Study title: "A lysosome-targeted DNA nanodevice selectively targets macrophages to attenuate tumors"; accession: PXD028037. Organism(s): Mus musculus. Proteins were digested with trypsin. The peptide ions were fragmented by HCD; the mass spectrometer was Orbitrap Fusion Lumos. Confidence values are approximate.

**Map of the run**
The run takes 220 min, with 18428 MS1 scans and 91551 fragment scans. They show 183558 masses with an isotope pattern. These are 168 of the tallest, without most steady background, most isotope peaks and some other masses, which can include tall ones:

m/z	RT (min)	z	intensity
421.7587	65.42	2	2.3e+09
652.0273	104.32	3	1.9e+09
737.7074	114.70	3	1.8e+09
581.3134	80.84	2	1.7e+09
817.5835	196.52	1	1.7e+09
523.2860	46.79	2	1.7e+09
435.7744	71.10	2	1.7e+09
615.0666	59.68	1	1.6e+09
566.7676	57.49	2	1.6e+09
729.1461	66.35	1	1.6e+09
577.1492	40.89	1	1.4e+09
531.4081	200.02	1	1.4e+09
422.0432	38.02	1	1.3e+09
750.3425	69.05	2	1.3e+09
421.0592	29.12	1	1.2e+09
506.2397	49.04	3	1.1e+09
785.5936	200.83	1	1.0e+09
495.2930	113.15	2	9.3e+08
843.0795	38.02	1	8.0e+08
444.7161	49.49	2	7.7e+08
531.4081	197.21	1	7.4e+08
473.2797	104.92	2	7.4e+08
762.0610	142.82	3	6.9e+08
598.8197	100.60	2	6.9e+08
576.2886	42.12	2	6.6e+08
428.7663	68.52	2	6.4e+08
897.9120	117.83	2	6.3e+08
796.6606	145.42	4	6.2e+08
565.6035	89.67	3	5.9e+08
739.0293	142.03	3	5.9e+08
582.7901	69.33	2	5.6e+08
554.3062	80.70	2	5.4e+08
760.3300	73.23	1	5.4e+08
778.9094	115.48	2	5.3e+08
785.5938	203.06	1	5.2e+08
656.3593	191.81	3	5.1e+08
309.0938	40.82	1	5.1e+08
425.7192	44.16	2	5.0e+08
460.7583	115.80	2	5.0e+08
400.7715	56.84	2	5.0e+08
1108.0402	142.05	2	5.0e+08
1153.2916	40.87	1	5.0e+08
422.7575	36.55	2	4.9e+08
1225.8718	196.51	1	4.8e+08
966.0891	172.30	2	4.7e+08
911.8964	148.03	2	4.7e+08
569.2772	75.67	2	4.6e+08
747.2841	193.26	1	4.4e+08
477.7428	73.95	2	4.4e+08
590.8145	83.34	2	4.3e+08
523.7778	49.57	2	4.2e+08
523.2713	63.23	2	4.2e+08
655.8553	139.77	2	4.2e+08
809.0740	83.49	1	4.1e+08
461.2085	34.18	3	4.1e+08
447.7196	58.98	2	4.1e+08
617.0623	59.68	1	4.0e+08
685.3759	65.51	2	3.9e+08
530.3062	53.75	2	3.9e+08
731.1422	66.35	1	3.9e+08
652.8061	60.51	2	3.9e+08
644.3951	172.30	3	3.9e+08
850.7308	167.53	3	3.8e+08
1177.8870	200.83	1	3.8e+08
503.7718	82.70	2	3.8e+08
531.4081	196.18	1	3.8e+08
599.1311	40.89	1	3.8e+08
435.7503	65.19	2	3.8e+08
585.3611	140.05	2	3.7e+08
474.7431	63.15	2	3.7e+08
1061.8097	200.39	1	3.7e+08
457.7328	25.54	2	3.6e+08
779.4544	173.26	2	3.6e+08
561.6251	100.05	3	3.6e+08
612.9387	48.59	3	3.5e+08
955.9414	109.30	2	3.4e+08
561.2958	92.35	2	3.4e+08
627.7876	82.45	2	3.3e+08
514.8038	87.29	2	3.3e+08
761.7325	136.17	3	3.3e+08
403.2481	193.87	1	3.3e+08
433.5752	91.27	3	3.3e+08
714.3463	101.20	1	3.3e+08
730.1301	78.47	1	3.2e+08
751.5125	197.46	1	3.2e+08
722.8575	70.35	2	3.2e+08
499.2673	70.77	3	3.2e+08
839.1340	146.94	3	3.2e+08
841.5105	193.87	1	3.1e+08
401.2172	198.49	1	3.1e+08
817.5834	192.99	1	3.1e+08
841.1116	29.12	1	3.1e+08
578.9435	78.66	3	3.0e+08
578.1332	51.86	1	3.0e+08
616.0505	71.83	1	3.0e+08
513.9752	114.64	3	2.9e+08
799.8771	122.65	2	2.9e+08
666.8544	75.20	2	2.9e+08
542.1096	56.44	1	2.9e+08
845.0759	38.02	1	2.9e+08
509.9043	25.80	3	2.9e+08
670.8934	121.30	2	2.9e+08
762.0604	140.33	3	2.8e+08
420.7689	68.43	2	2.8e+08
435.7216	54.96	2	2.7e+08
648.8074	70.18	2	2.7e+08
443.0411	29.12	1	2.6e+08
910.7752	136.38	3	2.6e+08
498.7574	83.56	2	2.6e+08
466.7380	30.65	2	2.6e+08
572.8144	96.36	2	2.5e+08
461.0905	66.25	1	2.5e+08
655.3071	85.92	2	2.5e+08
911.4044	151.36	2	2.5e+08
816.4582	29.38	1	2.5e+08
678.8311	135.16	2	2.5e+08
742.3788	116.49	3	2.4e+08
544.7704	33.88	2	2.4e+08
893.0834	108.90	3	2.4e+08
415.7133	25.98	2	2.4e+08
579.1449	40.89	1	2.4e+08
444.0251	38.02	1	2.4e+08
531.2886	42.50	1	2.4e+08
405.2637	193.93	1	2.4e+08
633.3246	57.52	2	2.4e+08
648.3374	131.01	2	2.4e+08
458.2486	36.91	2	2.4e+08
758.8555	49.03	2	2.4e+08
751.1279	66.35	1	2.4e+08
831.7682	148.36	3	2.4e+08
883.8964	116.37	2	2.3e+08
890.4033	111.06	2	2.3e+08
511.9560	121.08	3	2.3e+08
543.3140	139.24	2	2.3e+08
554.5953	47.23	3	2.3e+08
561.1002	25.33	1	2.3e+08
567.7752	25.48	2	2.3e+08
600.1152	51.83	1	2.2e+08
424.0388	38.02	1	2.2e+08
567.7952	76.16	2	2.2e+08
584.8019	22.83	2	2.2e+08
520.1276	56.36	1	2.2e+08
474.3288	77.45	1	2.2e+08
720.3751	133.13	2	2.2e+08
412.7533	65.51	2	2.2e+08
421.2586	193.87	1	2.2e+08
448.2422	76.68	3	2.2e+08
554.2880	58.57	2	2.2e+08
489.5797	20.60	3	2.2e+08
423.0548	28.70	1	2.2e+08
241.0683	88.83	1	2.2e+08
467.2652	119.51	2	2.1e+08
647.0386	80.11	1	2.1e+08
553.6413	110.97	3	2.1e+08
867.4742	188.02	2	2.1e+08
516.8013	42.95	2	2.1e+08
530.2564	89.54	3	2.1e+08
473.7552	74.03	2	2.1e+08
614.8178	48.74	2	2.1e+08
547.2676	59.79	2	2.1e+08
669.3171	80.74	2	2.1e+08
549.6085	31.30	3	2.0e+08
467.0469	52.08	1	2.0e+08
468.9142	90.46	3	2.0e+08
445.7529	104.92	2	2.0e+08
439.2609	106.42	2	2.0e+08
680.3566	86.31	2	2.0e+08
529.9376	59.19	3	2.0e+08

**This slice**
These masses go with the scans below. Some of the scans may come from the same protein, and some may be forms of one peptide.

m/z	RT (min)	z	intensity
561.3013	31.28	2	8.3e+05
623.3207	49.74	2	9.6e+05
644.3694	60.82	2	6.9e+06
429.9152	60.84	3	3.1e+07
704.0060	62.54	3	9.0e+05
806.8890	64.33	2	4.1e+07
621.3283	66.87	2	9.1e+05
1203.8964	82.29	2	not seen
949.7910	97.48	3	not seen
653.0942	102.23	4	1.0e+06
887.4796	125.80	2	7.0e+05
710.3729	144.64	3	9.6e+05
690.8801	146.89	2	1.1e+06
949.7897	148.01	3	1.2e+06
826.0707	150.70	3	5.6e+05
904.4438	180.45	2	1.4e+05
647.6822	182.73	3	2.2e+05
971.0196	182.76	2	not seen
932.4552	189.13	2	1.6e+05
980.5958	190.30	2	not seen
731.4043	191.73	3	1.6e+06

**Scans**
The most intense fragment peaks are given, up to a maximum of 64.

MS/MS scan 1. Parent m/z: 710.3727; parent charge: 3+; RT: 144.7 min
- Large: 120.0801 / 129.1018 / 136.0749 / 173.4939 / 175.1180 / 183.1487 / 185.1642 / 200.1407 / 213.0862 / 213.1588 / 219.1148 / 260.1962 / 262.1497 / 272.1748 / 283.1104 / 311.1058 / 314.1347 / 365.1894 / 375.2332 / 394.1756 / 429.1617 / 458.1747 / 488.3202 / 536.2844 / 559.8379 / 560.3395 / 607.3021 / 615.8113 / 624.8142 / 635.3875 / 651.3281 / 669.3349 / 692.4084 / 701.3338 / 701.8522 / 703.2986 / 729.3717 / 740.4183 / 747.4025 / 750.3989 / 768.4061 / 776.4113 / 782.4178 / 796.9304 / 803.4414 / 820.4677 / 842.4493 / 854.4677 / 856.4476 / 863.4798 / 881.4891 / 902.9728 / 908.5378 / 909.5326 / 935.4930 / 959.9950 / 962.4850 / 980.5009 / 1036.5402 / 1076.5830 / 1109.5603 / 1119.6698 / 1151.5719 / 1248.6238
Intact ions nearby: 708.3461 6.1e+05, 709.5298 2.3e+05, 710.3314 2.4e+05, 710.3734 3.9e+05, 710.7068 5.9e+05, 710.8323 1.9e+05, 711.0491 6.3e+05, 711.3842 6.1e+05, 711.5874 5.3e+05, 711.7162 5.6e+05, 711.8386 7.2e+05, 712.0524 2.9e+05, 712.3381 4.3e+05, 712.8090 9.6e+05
Leading candidate: VPFHSSLLPDTDQGFLLSR
Conf.: 0.99
Source protein: 3'-5' exoribonuclease HELZ2 (Helz2, E9QAM5)
Peak annotations:
y1: 175.1180
y2: 262.1497
y3: 375.2332
y4: 488.3202
y5: 635.3875
y6: 692.4084
y7: 820.4677
y8: 935.4930
y9: 1036.5402
y10: 1151.5719
y11: 1248.6238
y11 2+: 624.8142
b7: 768.4061
b8: 881.4891
y7-NH3: 803.4414
y11-H2O 2+: 615.8113
b7-H2O: 750.3989
b8-H2O: 863.4798
int(PDT): 314.1347
int(PDTD): 429.1617
int(PFHSSL): 669.3349
imm. F: 120.0801

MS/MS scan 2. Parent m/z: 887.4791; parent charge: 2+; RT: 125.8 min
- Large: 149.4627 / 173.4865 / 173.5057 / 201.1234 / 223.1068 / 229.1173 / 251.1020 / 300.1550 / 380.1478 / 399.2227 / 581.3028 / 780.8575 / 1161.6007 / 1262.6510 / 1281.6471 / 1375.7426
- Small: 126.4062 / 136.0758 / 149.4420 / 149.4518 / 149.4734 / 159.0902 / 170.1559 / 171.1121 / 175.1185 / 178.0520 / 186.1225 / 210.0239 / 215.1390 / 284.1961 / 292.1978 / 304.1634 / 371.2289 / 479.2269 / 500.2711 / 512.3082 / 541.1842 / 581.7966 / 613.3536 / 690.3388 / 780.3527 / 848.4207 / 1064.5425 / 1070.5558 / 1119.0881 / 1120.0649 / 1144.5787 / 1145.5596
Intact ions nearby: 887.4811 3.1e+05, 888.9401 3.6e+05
Leading candidate: DIAVLTPYNAQAAAISR
Conf.: 0.90
Source protein: 3'-5' exoribonuclease HELZ2 (Helz2, E9QAM5)
Peak annotations:
y1: 175.1185
y10: 1064.5425
y11: 1161.6007
y11 2+: 581.3028
y12: 1262.6510
y13: 1375.7426
b2: 229.1173
b3: 300.1550
b4: 399.2227
b5: 512.3082
b6: 613.3536
y11-NH3: 1144.5787
a2: 201.1234
a4: 371.2289
int(AV): 171.1121
int(LT): 215.1390
int(IAV): 284.1961
imm. Y: 136.0758

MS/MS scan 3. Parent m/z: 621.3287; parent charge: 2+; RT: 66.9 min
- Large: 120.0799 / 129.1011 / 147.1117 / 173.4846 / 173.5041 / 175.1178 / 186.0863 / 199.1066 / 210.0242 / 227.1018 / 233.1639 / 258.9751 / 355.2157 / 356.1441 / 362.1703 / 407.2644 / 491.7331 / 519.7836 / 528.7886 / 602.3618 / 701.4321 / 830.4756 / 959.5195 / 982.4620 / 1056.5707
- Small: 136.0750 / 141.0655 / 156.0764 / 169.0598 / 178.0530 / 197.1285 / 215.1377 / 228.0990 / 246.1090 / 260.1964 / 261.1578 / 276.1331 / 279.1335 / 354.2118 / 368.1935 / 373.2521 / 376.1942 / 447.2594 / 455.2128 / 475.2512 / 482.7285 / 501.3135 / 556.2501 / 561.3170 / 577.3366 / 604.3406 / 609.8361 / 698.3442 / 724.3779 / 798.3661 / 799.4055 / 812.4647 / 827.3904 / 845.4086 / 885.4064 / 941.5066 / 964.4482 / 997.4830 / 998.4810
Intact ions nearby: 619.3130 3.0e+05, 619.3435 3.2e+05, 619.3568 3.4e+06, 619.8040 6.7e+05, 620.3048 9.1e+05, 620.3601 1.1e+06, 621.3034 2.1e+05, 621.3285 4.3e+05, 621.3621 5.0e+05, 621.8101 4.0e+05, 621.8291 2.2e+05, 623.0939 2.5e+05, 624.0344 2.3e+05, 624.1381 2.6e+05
Leading candidate: ANPEEVTQVVR
Conf.: 0.99
Source protein: 3'-5' exoribonuclease HELZ2 (Helz2, E9QAM5)
Peak annotations:
y1: 175.1178
y3: 373.2521
y4: 501.3135
y5: 602.3618
y6: 701.4321
y7: 830.4756
y8: 959.5195
y9: 1056.5707
y9 2+: 528.7886
b2: 186.0863
y7-H2O: 812.4647
y8-H2O: 941.5066
y9-H2O 2+: 519.7836
b2-NH3: 169.0598
int(PE-CO): 199.1066
int(PE): 227.1018
int(PEE): 356.1441
int(PEEV): 455.2128

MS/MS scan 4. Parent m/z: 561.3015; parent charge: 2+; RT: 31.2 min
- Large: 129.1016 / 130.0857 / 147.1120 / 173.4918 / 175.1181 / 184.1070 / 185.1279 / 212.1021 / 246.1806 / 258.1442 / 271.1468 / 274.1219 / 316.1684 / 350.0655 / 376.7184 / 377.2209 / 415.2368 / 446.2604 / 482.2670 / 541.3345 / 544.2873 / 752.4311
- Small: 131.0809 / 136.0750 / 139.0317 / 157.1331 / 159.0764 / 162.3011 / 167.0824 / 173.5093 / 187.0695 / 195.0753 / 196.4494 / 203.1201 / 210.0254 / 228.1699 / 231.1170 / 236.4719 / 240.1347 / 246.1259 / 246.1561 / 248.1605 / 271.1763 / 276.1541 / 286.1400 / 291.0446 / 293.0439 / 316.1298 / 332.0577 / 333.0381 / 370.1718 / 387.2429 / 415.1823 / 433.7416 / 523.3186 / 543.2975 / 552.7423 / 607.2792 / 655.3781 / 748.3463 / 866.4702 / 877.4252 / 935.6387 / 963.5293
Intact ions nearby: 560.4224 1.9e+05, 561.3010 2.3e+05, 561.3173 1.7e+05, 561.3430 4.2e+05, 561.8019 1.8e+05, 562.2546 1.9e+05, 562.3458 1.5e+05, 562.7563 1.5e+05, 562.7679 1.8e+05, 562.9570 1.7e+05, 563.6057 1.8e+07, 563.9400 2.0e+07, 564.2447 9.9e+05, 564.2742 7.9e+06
Leading candidate: ASPNPNPPVTK
Conf.: 0.99
Source protein: 3'-5' exoribonuclease HELZ2 (Helz2, E9QAM5)
Peak annotations:
y1: 147.1120
y2: 248.1605
y5: 541.3345
y6: 655.3781
y7: 752.4311
y7 2+: 376.7184
y8: 866.4702
y8 2+: 433.7416
y9: 963.5293
y9 2+: 482.2670
b2: 159.0764
b4: 370.1718
y1-H2O: 129.1016
y1-NH3: 130.0857
y5-H2O: 523.3186
a2: 131.0809

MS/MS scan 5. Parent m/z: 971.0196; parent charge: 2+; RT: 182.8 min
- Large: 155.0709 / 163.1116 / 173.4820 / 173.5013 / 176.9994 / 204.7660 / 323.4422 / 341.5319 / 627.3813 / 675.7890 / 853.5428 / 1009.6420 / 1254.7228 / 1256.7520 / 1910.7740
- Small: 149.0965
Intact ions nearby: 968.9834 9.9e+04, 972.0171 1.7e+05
Leading candidate: DVVNC[+57.0215]VGGMGVLLPLLER
Conf.: 0.60
Source protein: Neurobeachin-like protein 2 (Nbeal2, Q6ZQA0), if the peptide is right
Peak annotations:
y5: 627.3813
y7: 853.5428
y9: 1009.6420
y12: 1254.7228

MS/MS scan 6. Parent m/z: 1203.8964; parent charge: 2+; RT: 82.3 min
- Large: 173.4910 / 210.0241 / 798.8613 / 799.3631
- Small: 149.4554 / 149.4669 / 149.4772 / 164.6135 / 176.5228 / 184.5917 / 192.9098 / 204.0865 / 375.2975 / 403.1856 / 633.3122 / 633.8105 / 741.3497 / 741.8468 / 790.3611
Leading candidate: none found

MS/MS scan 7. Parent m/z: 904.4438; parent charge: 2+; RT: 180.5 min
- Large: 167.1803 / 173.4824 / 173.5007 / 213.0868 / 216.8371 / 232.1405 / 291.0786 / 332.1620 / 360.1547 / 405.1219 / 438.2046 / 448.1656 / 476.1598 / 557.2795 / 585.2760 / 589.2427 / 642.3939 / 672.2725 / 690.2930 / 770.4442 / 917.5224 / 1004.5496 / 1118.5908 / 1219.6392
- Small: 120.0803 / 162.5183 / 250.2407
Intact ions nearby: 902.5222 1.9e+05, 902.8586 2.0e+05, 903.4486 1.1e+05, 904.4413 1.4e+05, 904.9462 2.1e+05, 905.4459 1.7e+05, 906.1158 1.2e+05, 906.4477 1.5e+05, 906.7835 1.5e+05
Leading candidate: C[+39.9949]FNALTNSFQPSLLGR
Conf.: 0.75
Source protein: Double-stranded RNA-specific adenosine deaminase (Adar, Q99MU3), if the peptide is right
Peak annotations:
y2: 232.1405
y6: 642.3939
y7: 770.4442
y8: 917.5224
y9: 1004.5496
y10: 1118.5908
y11: 1219.6392
b2: 291.0786
b3: 405.1219
b4: 476.1598
b5: 589.2427
b6: 690.2930
b6-H2O: 672.2725
a4: 448.1656
imm. F: 120.0803

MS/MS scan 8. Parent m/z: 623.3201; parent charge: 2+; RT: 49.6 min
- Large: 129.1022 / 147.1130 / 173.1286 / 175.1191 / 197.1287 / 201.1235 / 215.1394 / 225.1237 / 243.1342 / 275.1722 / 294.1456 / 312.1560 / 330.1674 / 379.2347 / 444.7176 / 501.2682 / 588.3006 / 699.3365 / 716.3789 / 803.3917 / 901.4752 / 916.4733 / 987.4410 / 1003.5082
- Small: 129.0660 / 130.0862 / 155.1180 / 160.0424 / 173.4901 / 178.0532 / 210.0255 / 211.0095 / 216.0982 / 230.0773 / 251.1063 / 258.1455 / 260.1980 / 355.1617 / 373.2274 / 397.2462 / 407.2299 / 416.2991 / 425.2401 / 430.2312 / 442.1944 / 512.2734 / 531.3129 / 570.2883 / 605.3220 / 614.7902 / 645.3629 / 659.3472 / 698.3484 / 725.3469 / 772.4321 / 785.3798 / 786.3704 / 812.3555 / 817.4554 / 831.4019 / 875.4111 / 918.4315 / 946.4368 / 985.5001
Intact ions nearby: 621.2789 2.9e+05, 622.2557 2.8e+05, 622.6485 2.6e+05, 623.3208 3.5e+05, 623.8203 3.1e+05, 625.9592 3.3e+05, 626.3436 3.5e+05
Leading candidate: ELSISQSPEQK
Conf.: 0.99
Source protein: Double-stranded RNA-specific adenosine deaminase (Adar, Q99MU3)
Peak annotations:
y1: 147.1130
y2: 275.1722
y4: 501.2682
y5: 588.3006
y7: 803.3917
y8: 916.4733
y9: 1003.5082
b2: 243.1342
b3: 330.1674
y1-H2O: 129.1022
y1-NH3: 130.0862
y2-NH3: 258.1455
y5-H2O: 570.2883
y6-H2O: 698.3484
y6-NH3: 699.3365
y7-H2O: 785.3798
y7-NH3: 786.3704
y9-H2O: 985.5001
b2-H2O: 225.1237
b3-H2O: 312.1560
b4-H2O: 425.2401
b5-H2O: 512.2734
a2: 215.1394
int(LS-CO): 173.1286
int(LS): 201.1235
int(SQ): 216.0982
int(PEQ): 355.1617
int(QSPE): 442.1944

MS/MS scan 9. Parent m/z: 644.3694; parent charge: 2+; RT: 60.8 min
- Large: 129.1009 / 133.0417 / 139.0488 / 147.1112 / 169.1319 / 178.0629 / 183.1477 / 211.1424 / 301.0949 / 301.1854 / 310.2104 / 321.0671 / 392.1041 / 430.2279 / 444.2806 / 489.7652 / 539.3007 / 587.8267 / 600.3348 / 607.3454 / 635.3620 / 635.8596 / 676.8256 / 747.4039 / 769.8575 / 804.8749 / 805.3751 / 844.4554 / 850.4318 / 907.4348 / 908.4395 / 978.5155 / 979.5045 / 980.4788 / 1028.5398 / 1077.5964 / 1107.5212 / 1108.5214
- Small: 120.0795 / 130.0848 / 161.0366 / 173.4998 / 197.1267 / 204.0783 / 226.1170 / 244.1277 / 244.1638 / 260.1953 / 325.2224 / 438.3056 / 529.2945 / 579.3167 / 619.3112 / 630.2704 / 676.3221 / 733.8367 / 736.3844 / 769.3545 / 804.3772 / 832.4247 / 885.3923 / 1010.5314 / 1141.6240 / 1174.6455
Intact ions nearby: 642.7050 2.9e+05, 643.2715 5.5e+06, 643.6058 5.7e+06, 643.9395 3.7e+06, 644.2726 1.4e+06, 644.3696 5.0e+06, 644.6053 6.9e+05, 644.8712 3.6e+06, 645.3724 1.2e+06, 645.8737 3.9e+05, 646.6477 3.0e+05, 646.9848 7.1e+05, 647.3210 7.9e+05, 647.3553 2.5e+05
Leading candidate: LPVKNEYPSIK
Conf.: 0.99
Source protein: NPC intracellular cholesterol transporter 2 (Npc2, Q9Z0J0)
Peak annotations:
y1: 147.1112
y2: 260.1953
y4: 444.2806
y5: 607.3454
y6: 736.3844
y7: 850.4318
y8: 978.5155
y8 2+: 489.7652
y9: 1077.5964
y9 2+: 539.3007
y10: 1174.6455
y10 2+: 587.8267
b2: 211.1424
b3: 310.2104
b4: 438.3056
b7: 844.4554
b9: 1028.5398
b10: 1141.6240
y1-H2O: 129.1009
y1-NH3: 130.0848
y7-H2O: 832.4247
y10-NH3 2+: 579.3167
b9-H2O: 1010.5314
a2: 183.1477
p-H2O 2+: 635.3620
p-NH3 2+: 635.8596
int(PV-CO): 169.1319
int(PV): 197.1267
int(PVK): 325.2224
Probably mixed in: C[+57.0215]C[+57.0215]AADDKEAC[+57.0215]FAVEGPK, 3+, precursor 643.27. Ions: y2 244.1638, y3 301.1854, b2 321.0671, b3 392.1041, y4 430.2279, y5 529.2945, y6 600.3348, y7 747.4039, y8 907.4348

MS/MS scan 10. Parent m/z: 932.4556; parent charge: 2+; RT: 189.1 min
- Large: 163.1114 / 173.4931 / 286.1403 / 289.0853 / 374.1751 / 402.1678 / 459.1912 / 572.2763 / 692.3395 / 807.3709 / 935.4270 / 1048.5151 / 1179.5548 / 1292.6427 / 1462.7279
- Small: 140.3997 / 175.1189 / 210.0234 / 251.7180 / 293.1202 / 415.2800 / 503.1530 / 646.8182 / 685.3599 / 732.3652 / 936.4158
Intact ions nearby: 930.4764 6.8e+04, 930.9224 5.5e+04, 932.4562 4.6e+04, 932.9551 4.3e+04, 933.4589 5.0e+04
Leading candidate: [+42.0106]-MDLGLLMLQDMEKER
Conf.: 0.99
Source protein: N-acylglucosamine 2-epimerase (Renbp, A0A8Z1SL50)
Peak annotations:
y1: 175.1189
y5: 692.3395
y6: 807.3709
y7: 935.4270
y8: 1048.5151
y9: 1179.5548
y10: 1292.6427
y10 2+: 646.8182
y12: 1462.7279
b2: 289.0853
b3: 402.1678
b4: 459.1912
b5: 572.2763
b6: 685.3599
a3: 374.1751
int(DLG): 286.1403

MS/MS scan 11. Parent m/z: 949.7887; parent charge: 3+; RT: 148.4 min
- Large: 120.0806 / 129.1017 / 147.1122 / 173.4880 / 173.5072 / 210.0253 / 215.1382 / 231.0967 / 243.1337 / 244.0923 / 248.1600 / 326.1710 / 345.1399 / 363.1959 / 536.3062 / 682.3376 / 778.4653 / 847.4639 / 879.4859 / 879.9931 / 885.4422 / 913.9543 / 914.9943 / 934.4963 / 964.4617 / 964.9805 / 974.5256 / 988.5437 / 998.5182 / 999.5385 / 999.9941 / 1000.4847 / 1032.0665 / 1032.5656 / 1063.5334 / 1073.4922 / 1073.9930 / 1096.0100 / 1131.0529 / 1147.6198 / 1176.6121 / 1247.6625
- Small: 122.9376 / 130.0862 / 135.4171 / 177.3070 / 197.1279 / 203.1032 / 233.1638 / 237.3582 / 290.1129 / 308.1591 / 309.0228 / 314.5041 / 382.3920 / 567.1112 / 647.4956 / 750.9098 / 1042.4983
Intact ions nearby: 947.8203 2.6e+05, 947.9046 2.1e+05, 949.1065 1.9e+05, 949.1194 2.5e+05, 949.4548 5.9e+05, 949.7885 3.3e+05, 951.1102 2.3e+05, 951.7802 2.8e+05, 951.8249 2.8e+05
Leading candidate: none found

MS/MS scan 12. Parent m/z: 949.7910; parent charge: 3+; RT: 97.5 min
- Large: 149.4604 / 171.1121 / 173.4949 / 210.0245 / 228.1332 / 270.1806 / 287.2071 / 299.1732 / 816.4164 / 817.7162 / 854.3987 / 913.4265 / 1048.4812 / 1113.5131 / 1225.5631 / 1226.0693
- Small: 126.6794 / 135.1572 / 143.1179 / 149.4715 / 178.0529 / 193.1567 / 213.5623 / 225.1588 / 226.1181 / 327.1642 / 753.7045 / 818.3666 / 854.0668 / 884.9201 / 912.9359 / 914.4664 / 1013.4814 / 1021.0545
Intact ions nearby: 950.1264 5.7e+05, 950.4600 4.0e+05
Leading candidate: VAVQPQEAEAGPC[+57.0215]ETHDLVGPELTSGR
Conf.: 0.60
Source protein: Neurobeachin-like protein 2 (Nbeal2, Q6ZQA0), if the peptide is right
Peak annotations:
y8: 816.4164
y17 2+: 912.9359
y20 2+: 1048.4812
y23 2+: 1225.5631
b2: 171.1121
b3: 270.1806
a2: 143.1179
int(AGP): 226.1181
y23 2+ 13C: 1226.0693

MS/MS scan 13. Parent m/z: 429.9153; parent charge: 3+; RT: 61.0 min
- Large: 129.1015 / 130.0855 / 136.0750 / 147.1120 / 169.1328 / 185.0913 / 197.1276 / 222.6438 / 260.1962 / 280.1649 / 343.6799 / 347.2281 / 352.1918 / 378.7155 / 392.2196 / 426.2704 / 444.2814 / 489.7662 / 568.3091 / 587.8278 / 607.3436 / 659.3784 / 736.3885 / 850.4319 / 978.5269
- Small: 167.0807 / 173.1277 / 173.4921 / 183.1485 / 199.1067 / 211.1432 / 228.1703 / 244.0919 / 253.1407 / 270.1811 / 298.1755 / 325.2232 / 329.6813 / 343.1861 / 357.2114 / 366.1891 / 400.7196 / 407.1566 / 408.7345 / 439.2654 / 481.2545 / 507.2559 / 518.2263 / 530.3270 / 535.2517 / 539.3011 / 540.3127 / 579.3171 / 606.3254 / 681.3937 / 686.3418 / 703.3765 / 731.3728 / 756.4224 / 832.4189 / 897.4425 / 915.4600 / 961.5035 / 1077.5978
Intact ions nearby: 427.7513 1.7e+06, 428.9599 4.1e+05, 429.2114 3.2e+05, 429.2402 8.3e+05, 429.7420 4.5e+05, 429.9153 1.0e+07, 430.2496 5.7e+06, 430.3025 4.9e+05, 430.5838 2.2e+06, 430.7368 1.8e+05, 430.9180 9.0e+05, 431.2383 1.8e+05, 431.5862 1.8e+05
The same neutral mass as scan 9, at another charge and at about the same time. Recurring here: scan 9's y5, y6, y7, y8, y8 2+, y9, y9 2+ and y10 2+.
Leading candidate: LPVKNEYPSIK
Conf.: 0.99
Source protein: NPC intracellular cholesterol transporter 2 (Npc2, Q9Z0J0)
Peak annotations:
y1: 147.1120
y2: 260.1962
y3: 347.2281
y4: 444.2814
y4 2+: 222.6438
y5: 607.3436
y6: 736.3885
y7: 850.4319
y8: 978.5269
y8 2+: 489.7662
y9: 1077.5978
y9 2+: 539.3011
y10 2+: 587.8278
y10 3+: 392.2196
b2: 211.1432
b6: 681.3937
y1-H2O: 129.1015
y1-NH3: 130.0855
y4-H2O: 426.2704
y7-H2O: 832.4189
y8-NH3: 961.5035
y8-NH3 2+: 481.2545
y10-NH3 2+: 579.3171
a2: 183.1485
int(PS-H2O): 167.0807
int(PV-CO): 169.1328
int(PS): 185.0913
int(PV): 197.1276
int(VK): 228.1703
int(NE): 244.0919
int(PSI-H2O): 280.1649
int(PSI): 298.1755
int(PVK): 325.2232
int(NEY): 407.1566
int(PVKN): 439.2654
int(KNEY): 535.2517
int(PVKNE): 568.3091
int(PVKNEY): 731.3728
imm. Y: 136.0750

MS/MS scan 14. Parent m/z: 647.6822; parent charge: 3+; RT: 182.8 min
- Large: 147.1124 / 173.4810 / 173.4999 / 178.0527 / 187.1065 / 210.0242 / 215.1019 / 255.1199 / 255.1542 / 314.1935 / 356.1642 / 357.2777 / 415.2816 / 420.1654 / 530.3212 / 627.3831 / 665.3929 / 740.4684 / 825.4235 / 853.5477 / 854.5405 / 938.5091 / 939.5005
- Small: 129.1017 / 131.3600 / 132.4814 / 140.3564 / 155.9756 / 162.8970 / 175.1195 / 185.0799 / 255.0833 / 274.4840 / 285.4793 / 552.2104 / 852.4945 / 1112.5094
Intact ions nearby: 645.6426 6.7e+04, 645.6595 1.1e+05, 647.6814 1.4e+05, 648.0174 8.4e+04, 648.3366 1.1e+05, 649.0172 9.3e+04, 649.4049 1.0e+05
Leading candidate: DVVNC[+57.0215]VGGMGVLLPLLER
Conf.: 0.90
Source protein: Neurobeachin-like protein 2 (Nbeal2, Q6ZQA0)
Peak annotations:
y1: 175.1195
y4: 530.3212
y5: 627.3831
y5 2+: 314.1935
y6: 740.4684
y7: 853.5477
b2: 215.1019
a2: 187.1065

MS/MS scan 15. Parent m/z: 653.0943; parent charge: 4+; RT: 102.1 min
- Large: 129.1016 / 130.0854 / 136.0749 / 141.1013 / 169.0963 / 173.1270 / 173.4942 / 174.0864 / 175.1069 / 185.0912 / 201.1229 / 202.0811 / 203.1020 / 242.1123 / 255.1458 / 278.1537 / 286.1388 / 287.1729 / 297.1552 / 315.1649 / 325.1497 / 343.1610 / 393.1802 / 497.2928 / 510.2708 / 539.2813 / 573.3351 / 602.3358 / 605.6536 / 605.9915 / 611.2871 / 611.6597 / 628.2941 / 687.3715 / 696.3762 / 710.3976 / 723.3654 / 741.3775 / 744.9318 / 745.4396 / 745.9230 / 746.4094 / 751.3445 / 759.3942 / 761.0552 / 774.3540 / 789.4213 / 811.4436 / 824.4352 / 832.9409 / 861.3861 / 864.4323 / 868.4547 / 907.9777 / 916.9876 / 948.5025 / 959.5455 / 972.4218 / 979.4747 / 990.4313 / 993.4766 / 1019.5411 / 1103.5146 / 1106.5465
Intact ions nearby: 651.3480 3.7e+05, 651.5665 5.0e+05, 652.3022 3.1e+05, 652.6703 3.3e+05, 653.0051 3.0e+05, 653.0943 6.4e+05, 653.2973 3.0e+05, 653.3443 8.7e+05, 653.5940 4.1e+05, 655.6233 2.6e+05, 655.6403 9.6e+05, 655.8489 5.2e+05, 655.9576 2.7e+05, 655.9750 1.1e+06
Leading candidate: TTTTTTGLPASSVSTALAHTHPSLTR
Conf.: 0.90
Source protein: Neurobeachin-like protein 2 (Nbeal2, Q6ZQA0)
Peak annotations:
y5: 573.3351
y5 2+: 287.1729
y6: 710.3976
y7: 811.4436
y8: 948.5025
y9: 1019.5411
y9 2+: 510.2708
y11 2+: 602.3358
y13 2+: 696.3762
y15 2+: 789.4213
y16 2+: 832.9409
y17 2+: 868.4547
y18 2+: 916.9876
y18 3+: 611.6597
b2: 203.1020
y13-H2O 2+: 687.3715
y16-NH3 2+: 824.4352
y18-H2O 2+: 907.9777
b2-H2O: 185.0912
b3-H2O: 286.1388
b8-H2O: 759.3942
a2: 175.1069
int(PA-CO): 141.1013
int(PA): 169.0963
int(SL-CO): 173.1270
int(SL): 201.1229
int(PASS): 343.1610

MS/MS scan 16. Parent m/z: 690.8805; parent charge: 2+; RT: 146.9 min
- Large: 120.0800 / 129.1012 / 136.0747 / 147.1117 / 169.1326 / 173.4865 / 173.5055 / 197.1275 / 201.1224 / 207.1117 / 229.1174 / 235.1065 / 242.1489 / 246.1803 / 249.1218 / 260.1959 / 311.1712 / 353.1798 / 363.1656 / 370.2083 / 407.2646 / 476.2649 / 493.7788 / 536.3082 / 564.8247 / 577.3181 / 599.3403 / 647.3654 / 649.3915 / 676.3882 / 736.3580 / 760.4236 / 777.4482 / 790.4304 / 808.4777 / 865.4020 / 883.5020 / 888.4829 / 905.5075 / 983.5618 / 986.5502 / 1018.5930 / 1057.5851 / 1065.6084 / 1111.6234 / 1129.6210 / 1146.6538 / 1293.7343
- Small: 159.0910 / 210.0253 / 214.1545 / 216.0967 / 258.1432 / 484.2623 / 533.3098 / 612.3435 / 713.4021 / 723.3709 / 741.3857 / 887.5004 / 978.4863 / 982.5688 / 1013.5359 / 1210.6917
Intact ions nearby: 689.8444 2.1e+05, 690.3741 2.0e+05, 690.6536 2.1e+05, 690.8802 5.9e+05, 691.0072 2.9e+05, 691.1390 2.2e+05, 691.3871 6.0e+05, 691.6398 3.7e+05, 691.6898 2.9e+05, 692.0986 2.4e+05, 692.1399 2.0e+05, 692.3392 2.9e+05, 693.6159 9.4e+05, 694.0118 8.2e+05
Leading candidate: SFQLQQIEFLK
Conf.: 0.99
Source protein: Double-stranded RNA-specific adenosine deaminase (Adar, Q99MU3)
Peak annotations:
y1: 147.1117
y2: 260.1959
y3: 407.2646
y4: 536.3082
y5: 649.3915
y6: 777.4482
y7: 905.5075
y8: 1018.5930
y9: 1146.6538
y10: 1293.7343
y10 2+: 647.3654
b2: 235.1065
b3: 363.1656
y1-H2O: 129.1012
y6-NH3: 760.4236
y7-H2O: 887.5004
y7-NH3: 888.4829
y9-NH3: 1129.6210
y9-H2O 2+: 564.8247
a2: 207.1117
int(QL-CO): 214.1545
int(QL): 242.1489
int(QLQ): 370.2083
imm. F: 120.0800

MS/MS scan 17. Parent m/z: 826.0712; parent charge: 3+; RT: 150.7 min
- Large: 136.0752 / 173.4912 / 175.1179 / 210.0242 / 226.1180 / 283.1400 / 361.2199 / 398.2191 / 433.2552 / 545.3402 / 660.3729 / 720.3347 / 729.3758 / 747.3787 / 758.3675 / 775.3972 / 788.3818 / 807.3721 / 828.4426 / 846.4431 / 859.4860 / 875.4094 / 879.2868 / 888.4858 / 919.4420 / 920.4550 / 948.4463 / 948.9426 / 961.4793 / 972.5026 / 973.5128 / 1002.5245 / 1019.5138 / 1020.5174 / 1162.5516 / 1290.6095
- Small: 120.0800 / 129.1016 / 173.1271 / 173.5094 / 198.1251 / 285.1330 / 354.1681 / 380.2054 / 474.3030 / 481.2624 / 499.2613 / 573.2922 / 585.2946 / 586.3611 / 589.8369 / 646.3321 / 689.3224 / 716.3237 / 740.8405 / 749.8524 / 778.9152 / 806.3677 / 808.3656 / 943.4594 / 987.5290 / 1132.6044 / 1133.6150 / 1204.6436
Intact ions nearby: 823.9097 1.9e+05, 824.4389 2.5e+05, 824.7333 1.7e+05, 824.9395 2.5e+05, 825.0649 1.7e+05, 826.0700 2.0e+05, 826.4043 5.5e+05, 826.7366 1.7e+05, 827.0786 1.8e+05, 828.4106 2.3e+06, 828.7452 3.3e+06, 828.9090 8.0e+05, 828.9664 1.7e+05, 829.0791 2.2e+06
Leading candidate: HFLTFTVDPQGAC[+57.0215]NLDDALSVR
Conf.: 0.99
Source protein: 3'-5' exoribonuclease HELZ2 (Helz2, E9QAM5)
Peak annotations:
y1: 175.1179
y3: 361.2199
y4: 474.3030
y5: 545.3402
y6: 660.3729
y7: 775.3972
y8: 888.4858
y9: 1002.5245
y10: 1162.5516
y12: 1290.6095
y14 2+: 758.3675
b2: 285.1330
b3: 398.2191
b4: 499.2613
b5: 646.3321
b6: 747.3787
b7: 846.4431
b8: 961.4793
y14-NH3 2+: 749.8524
y15-NH3 2+: 807.3721
b3-H2O: 380.2054
b4-H2O: 481.2624
b6-H2O: 729.3758
b7-H2O: 828.4426
b8-H2O: 943.4594
b10-NH3 2+: 585.2946
int(PQ-CO): 198.1251
int(PQ): 226.1180
int(PQG): 283.1400
imm. F: 120.0800

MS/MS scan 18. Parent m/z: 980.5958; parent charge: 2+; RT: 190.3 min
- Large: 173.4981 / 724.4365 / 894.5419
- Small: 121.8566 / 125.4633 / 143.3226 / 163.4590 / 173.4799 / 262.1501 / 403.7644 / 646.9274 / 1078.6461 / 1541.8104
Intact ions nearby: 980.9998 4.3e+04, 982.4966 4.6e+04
Leading candidate: TASPLVISIALGLPIPEIR
Conf.: 0.60
Source protein: 3'-5' exoribonuclease HELZ2 (Helz2, E9QAM5), if the peptide is right
Peak annotations:
y6: 724.4365
y8: 894.5419
y10: 1078.6461

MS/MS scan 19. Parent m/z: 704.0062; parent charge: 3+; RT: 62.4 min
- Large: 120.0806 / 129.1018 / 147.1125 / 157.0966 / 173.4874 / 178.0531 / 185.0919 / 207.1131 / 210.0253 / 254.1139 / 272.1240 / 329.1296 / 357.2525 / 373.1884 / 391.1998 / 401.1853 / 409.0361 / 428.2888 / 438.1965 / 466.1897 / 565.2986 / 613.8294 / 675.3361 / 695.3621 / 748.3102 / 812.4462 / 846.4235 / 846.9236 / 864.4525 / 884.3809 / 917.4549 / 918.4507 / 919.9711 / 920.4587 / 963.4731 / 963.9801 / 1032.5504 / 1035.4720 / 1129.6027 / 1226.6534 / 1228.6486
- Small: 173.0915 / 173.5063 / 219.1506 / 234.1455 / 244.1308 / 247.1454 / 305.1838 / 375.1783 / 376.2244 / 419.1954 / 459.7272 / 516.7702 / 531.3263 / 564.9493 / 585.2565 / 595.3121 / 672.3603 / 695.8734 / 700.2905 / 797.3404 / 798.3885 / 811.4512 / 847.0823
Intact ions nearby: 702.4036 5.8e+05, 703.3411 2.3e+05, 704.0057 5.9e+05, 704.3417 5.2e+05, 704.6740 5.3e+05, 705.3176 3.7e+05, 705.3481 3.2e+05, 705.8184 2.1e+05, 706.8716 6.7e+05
Leading candidate: SPSFPAC[+57.0215]HPPPAGASSSVAASK
Conf.: 0.99
Source protein: Double-stranded RNA-specific adenosine deaminase (Adar, Q99MU3)
Peak annotations:
y1: 147.1125
y2: 234.1455
y3: 305.1838
y4: 376.2244
y10: 864.4525
y12: 1032.5504
y12 2+: 516.7702
y13: 1129.6027
y13 2+: 565.2986
y14: 1226.6534
y14 2+: 613.8294
y18 2+: 846.4235
y19 2+: 919.9711
y20 2+: 963.4731
b2: 185.0919
b3: 272.1240
b4: 419.1954
b8: 884.3809
y1-H2O: 129.1018
y11-H2O: 917.4549
y11-NH3: 918.4507
y11-NH3 2+: 459.7272
b3-H2O: 254.1139
b4-H2O: 401.1853
a2: 157.0966
a3: 244.1308
a4: 391.1998
int(PAC[+57.0215]): 329.1296
int(PAC[+57.0215]H): 466.1897
imm. F: 120.0806
y18 2+ 13C: 846.9236
y20 2+ 13C: 963.9801

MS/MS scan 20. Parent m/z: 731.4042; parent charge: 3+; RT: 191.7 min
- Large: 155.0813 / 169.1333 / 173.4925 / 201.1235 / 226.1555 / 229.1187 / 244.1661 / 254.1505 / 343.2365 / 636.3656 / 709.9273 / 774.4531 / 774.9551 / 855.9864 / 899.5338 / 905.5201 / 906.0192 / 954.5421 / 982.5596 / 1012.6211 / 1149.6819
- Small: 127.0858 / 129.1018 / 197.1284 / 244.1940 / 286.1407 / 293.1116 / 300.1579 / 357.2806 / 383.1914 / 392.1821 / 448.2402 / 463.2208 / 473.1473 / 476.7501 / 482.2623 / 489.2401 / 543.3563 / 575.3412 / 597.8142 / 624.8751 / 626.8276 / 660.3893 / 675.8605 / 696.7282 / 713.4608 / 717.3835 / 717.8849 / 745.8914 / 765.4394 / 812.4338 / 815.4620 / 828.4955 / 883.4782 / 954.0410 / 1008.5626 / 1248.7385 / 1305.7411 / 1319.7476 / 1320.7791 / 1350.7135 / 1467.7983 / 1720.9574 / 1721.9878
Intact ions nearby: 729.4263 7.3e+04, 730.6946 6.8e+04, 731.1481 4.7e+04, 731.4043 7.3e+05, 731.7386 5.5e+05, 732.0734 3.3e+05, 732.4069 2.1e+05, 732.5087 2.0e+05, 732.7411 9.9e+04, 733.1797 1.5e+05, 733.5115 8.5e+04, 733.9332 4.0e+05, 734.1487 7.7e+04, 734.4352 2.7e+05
Leading candidate: DLGPVYEVAVHIADVASLVPK
Conf.: 0.99
Source protein: 3'-5' exoribonuclease HELZ2 (Helz2, E9QAM5)
Peak annotations:
y2: 244.1661
y3: 343.2365
y5: 543.3563
y7: 713.4608
y8: 828.4955
y9: 899.5338
y10: 1012.6211
y11: 1149.6819
y11 2+: 575.3412
y12: 1248.7385
y12 2+: 624.8751
y13: 1319.7476
y13 2+: 660.3893
y14 2+: 709.9273
y15 2+: 774.4531
y16 2+: 855.9864
y17 2+: 905.5201
y18 2+: 954.0410
y18 3+: 636.3656
y19 2+: 982.5596
b2: 229.1187
b3: 286.1407
b4: 383.1914
b5: 482.2623
y1-H2O: 129.1018
y2-H2O: 226.1555
y15-H2O 2+: 765.4394
a2: 201.1235
int(GP-CO): 127.0858
int(GP): 155.0813
int(PV-CO): 169.1333
int(PV): 197.1284
int(GPV): 254.1505
int(EVA): 300.1579
int(VYE): 392.1821
int(YEVA): 463.2208
int(PVYE): 489.2401
y15 2+ 13C: 774.9551
y17 2+ 13C: 906.0192
y18 2+ 13C: 954.5421

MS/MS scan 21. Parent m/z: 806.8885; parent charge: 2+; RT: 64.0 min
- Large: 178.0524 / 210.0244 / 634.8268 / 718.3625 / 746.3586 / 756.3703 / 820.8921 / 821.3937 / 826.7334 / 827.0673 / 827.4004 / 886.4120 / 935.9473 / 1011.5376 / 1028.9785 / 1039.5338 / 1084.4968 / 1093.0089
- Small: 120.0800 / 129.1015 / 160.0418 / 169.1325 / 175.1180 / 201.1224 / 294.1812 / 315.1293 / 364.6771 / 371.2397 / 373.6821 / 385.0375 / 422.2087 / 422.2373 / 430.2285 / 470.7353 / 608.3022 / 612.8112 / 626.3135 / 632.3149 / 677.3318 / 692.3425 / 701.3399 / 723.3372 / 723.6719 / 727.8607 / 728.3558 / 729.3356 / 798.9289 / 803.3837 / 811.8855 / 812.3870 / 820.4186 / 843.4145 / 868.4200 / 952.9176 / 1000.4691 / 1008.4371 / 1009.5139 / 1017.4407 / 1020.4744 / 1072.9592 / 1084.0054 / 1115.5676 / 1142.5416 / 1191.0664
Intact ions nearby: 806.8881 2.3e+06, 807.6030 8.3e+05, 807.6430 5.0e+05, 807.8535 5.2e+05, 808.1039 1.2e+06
Leading candidate: unassigned
A peptide near this m/z would explain some peaks: RPQYSNPPVQGEVMEGADNQGAGEQGRPVR, 4+, precursor 806.64. Ions: y1 175.1180, y3 371.2397, b5 632.3149, b6 746.3586, b7 843.4145, b9 1039.5338

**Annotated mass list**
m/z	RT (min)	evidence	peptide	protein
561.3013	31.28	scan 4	ASPNPNPPVTK	Helz2
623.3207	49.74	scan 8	ELSISQSPEQK	Adar
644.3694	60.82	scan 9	LPVKNEYPSIK	Npc2
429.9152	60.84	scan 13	LPVKNEYPSIK	Npc2
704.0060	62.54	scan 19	SPSFPAC[+57.0215]HPPPAGASSSVAASK	Adar
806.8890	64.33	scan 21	unknown	-
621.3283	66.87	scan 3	ANPEEVTQVVR	Helz2
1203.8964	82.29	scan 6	unknown	-
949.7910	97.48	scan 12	VAVQPQEAEAGPC[+57.0215]ETHDLVGPELTSGR (uncertain)	Nbeal2, if the peptide is right
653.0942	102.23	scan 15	TTTTTTGLPASSVSTALAHTHPSLTR	Nbeal2
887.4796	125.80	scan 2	DIAVLTPYNAQAAAISR	Helz2
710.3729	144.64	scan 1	VPFHSSLLPDTDQGFLLSR	Helz2
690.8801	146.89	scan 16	SFQLQQIEFLK	Adar
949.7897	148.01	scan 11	unknown	-
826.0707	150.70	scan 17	HFLTFTVDPQGAC[+57.0215]NLDDALSVR	Helz2
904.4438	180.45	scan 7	C[+39.9949]FNALTNSFQPSLLGR (uncertain)	Adar, if the peptide is right
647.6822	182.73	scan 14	DVVNC[+57.0215]VGGMGVLLPLLER	Nbeal2
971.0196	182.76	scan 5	DVVNC[+57.0215]VGGMGVLLPLLER (uncertain)	Nbeal2, if the peptide is right
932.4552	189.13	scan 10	[+42.0106]-MDLGLLMLQDMEKER	Renbp
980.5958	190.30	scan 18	TASPLVISIALGLPIPEIR (uncertain)	Helz2, if the peptide is right
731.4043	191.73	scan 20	DLGPVYEVAVHIADVASLVPK	Helz2

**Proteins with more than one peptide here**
- Scans 1, 2, 3, 4, 17 and 20: 6 peptides of 3'-5' exoribonuclease HELZ2 (Helz2, E9QAM5). These scans cover residues 276-286, 641-659, 1572-1614, 2790-2800 and 2815-2831 of its 2947 residues. Scan 18 may belong here too.
- Scans 8, 16 and 19: 3 peptides of Double-stranded RNA-specific adenosine deaminase (Adar, Q99MU3). These scans cover residues 43-53, 134-144 and 339-360 of its 1178 residues. Scan 7 may belong here too.
- Scans 14 and 15: 2 peptides of Neurobeachin-like protein 2 (Nbeal2, Q6ZQA0). These scans cover residues 730-755 and 883-900 of its 2742 residues. Scans 5 and 12 may belong here too.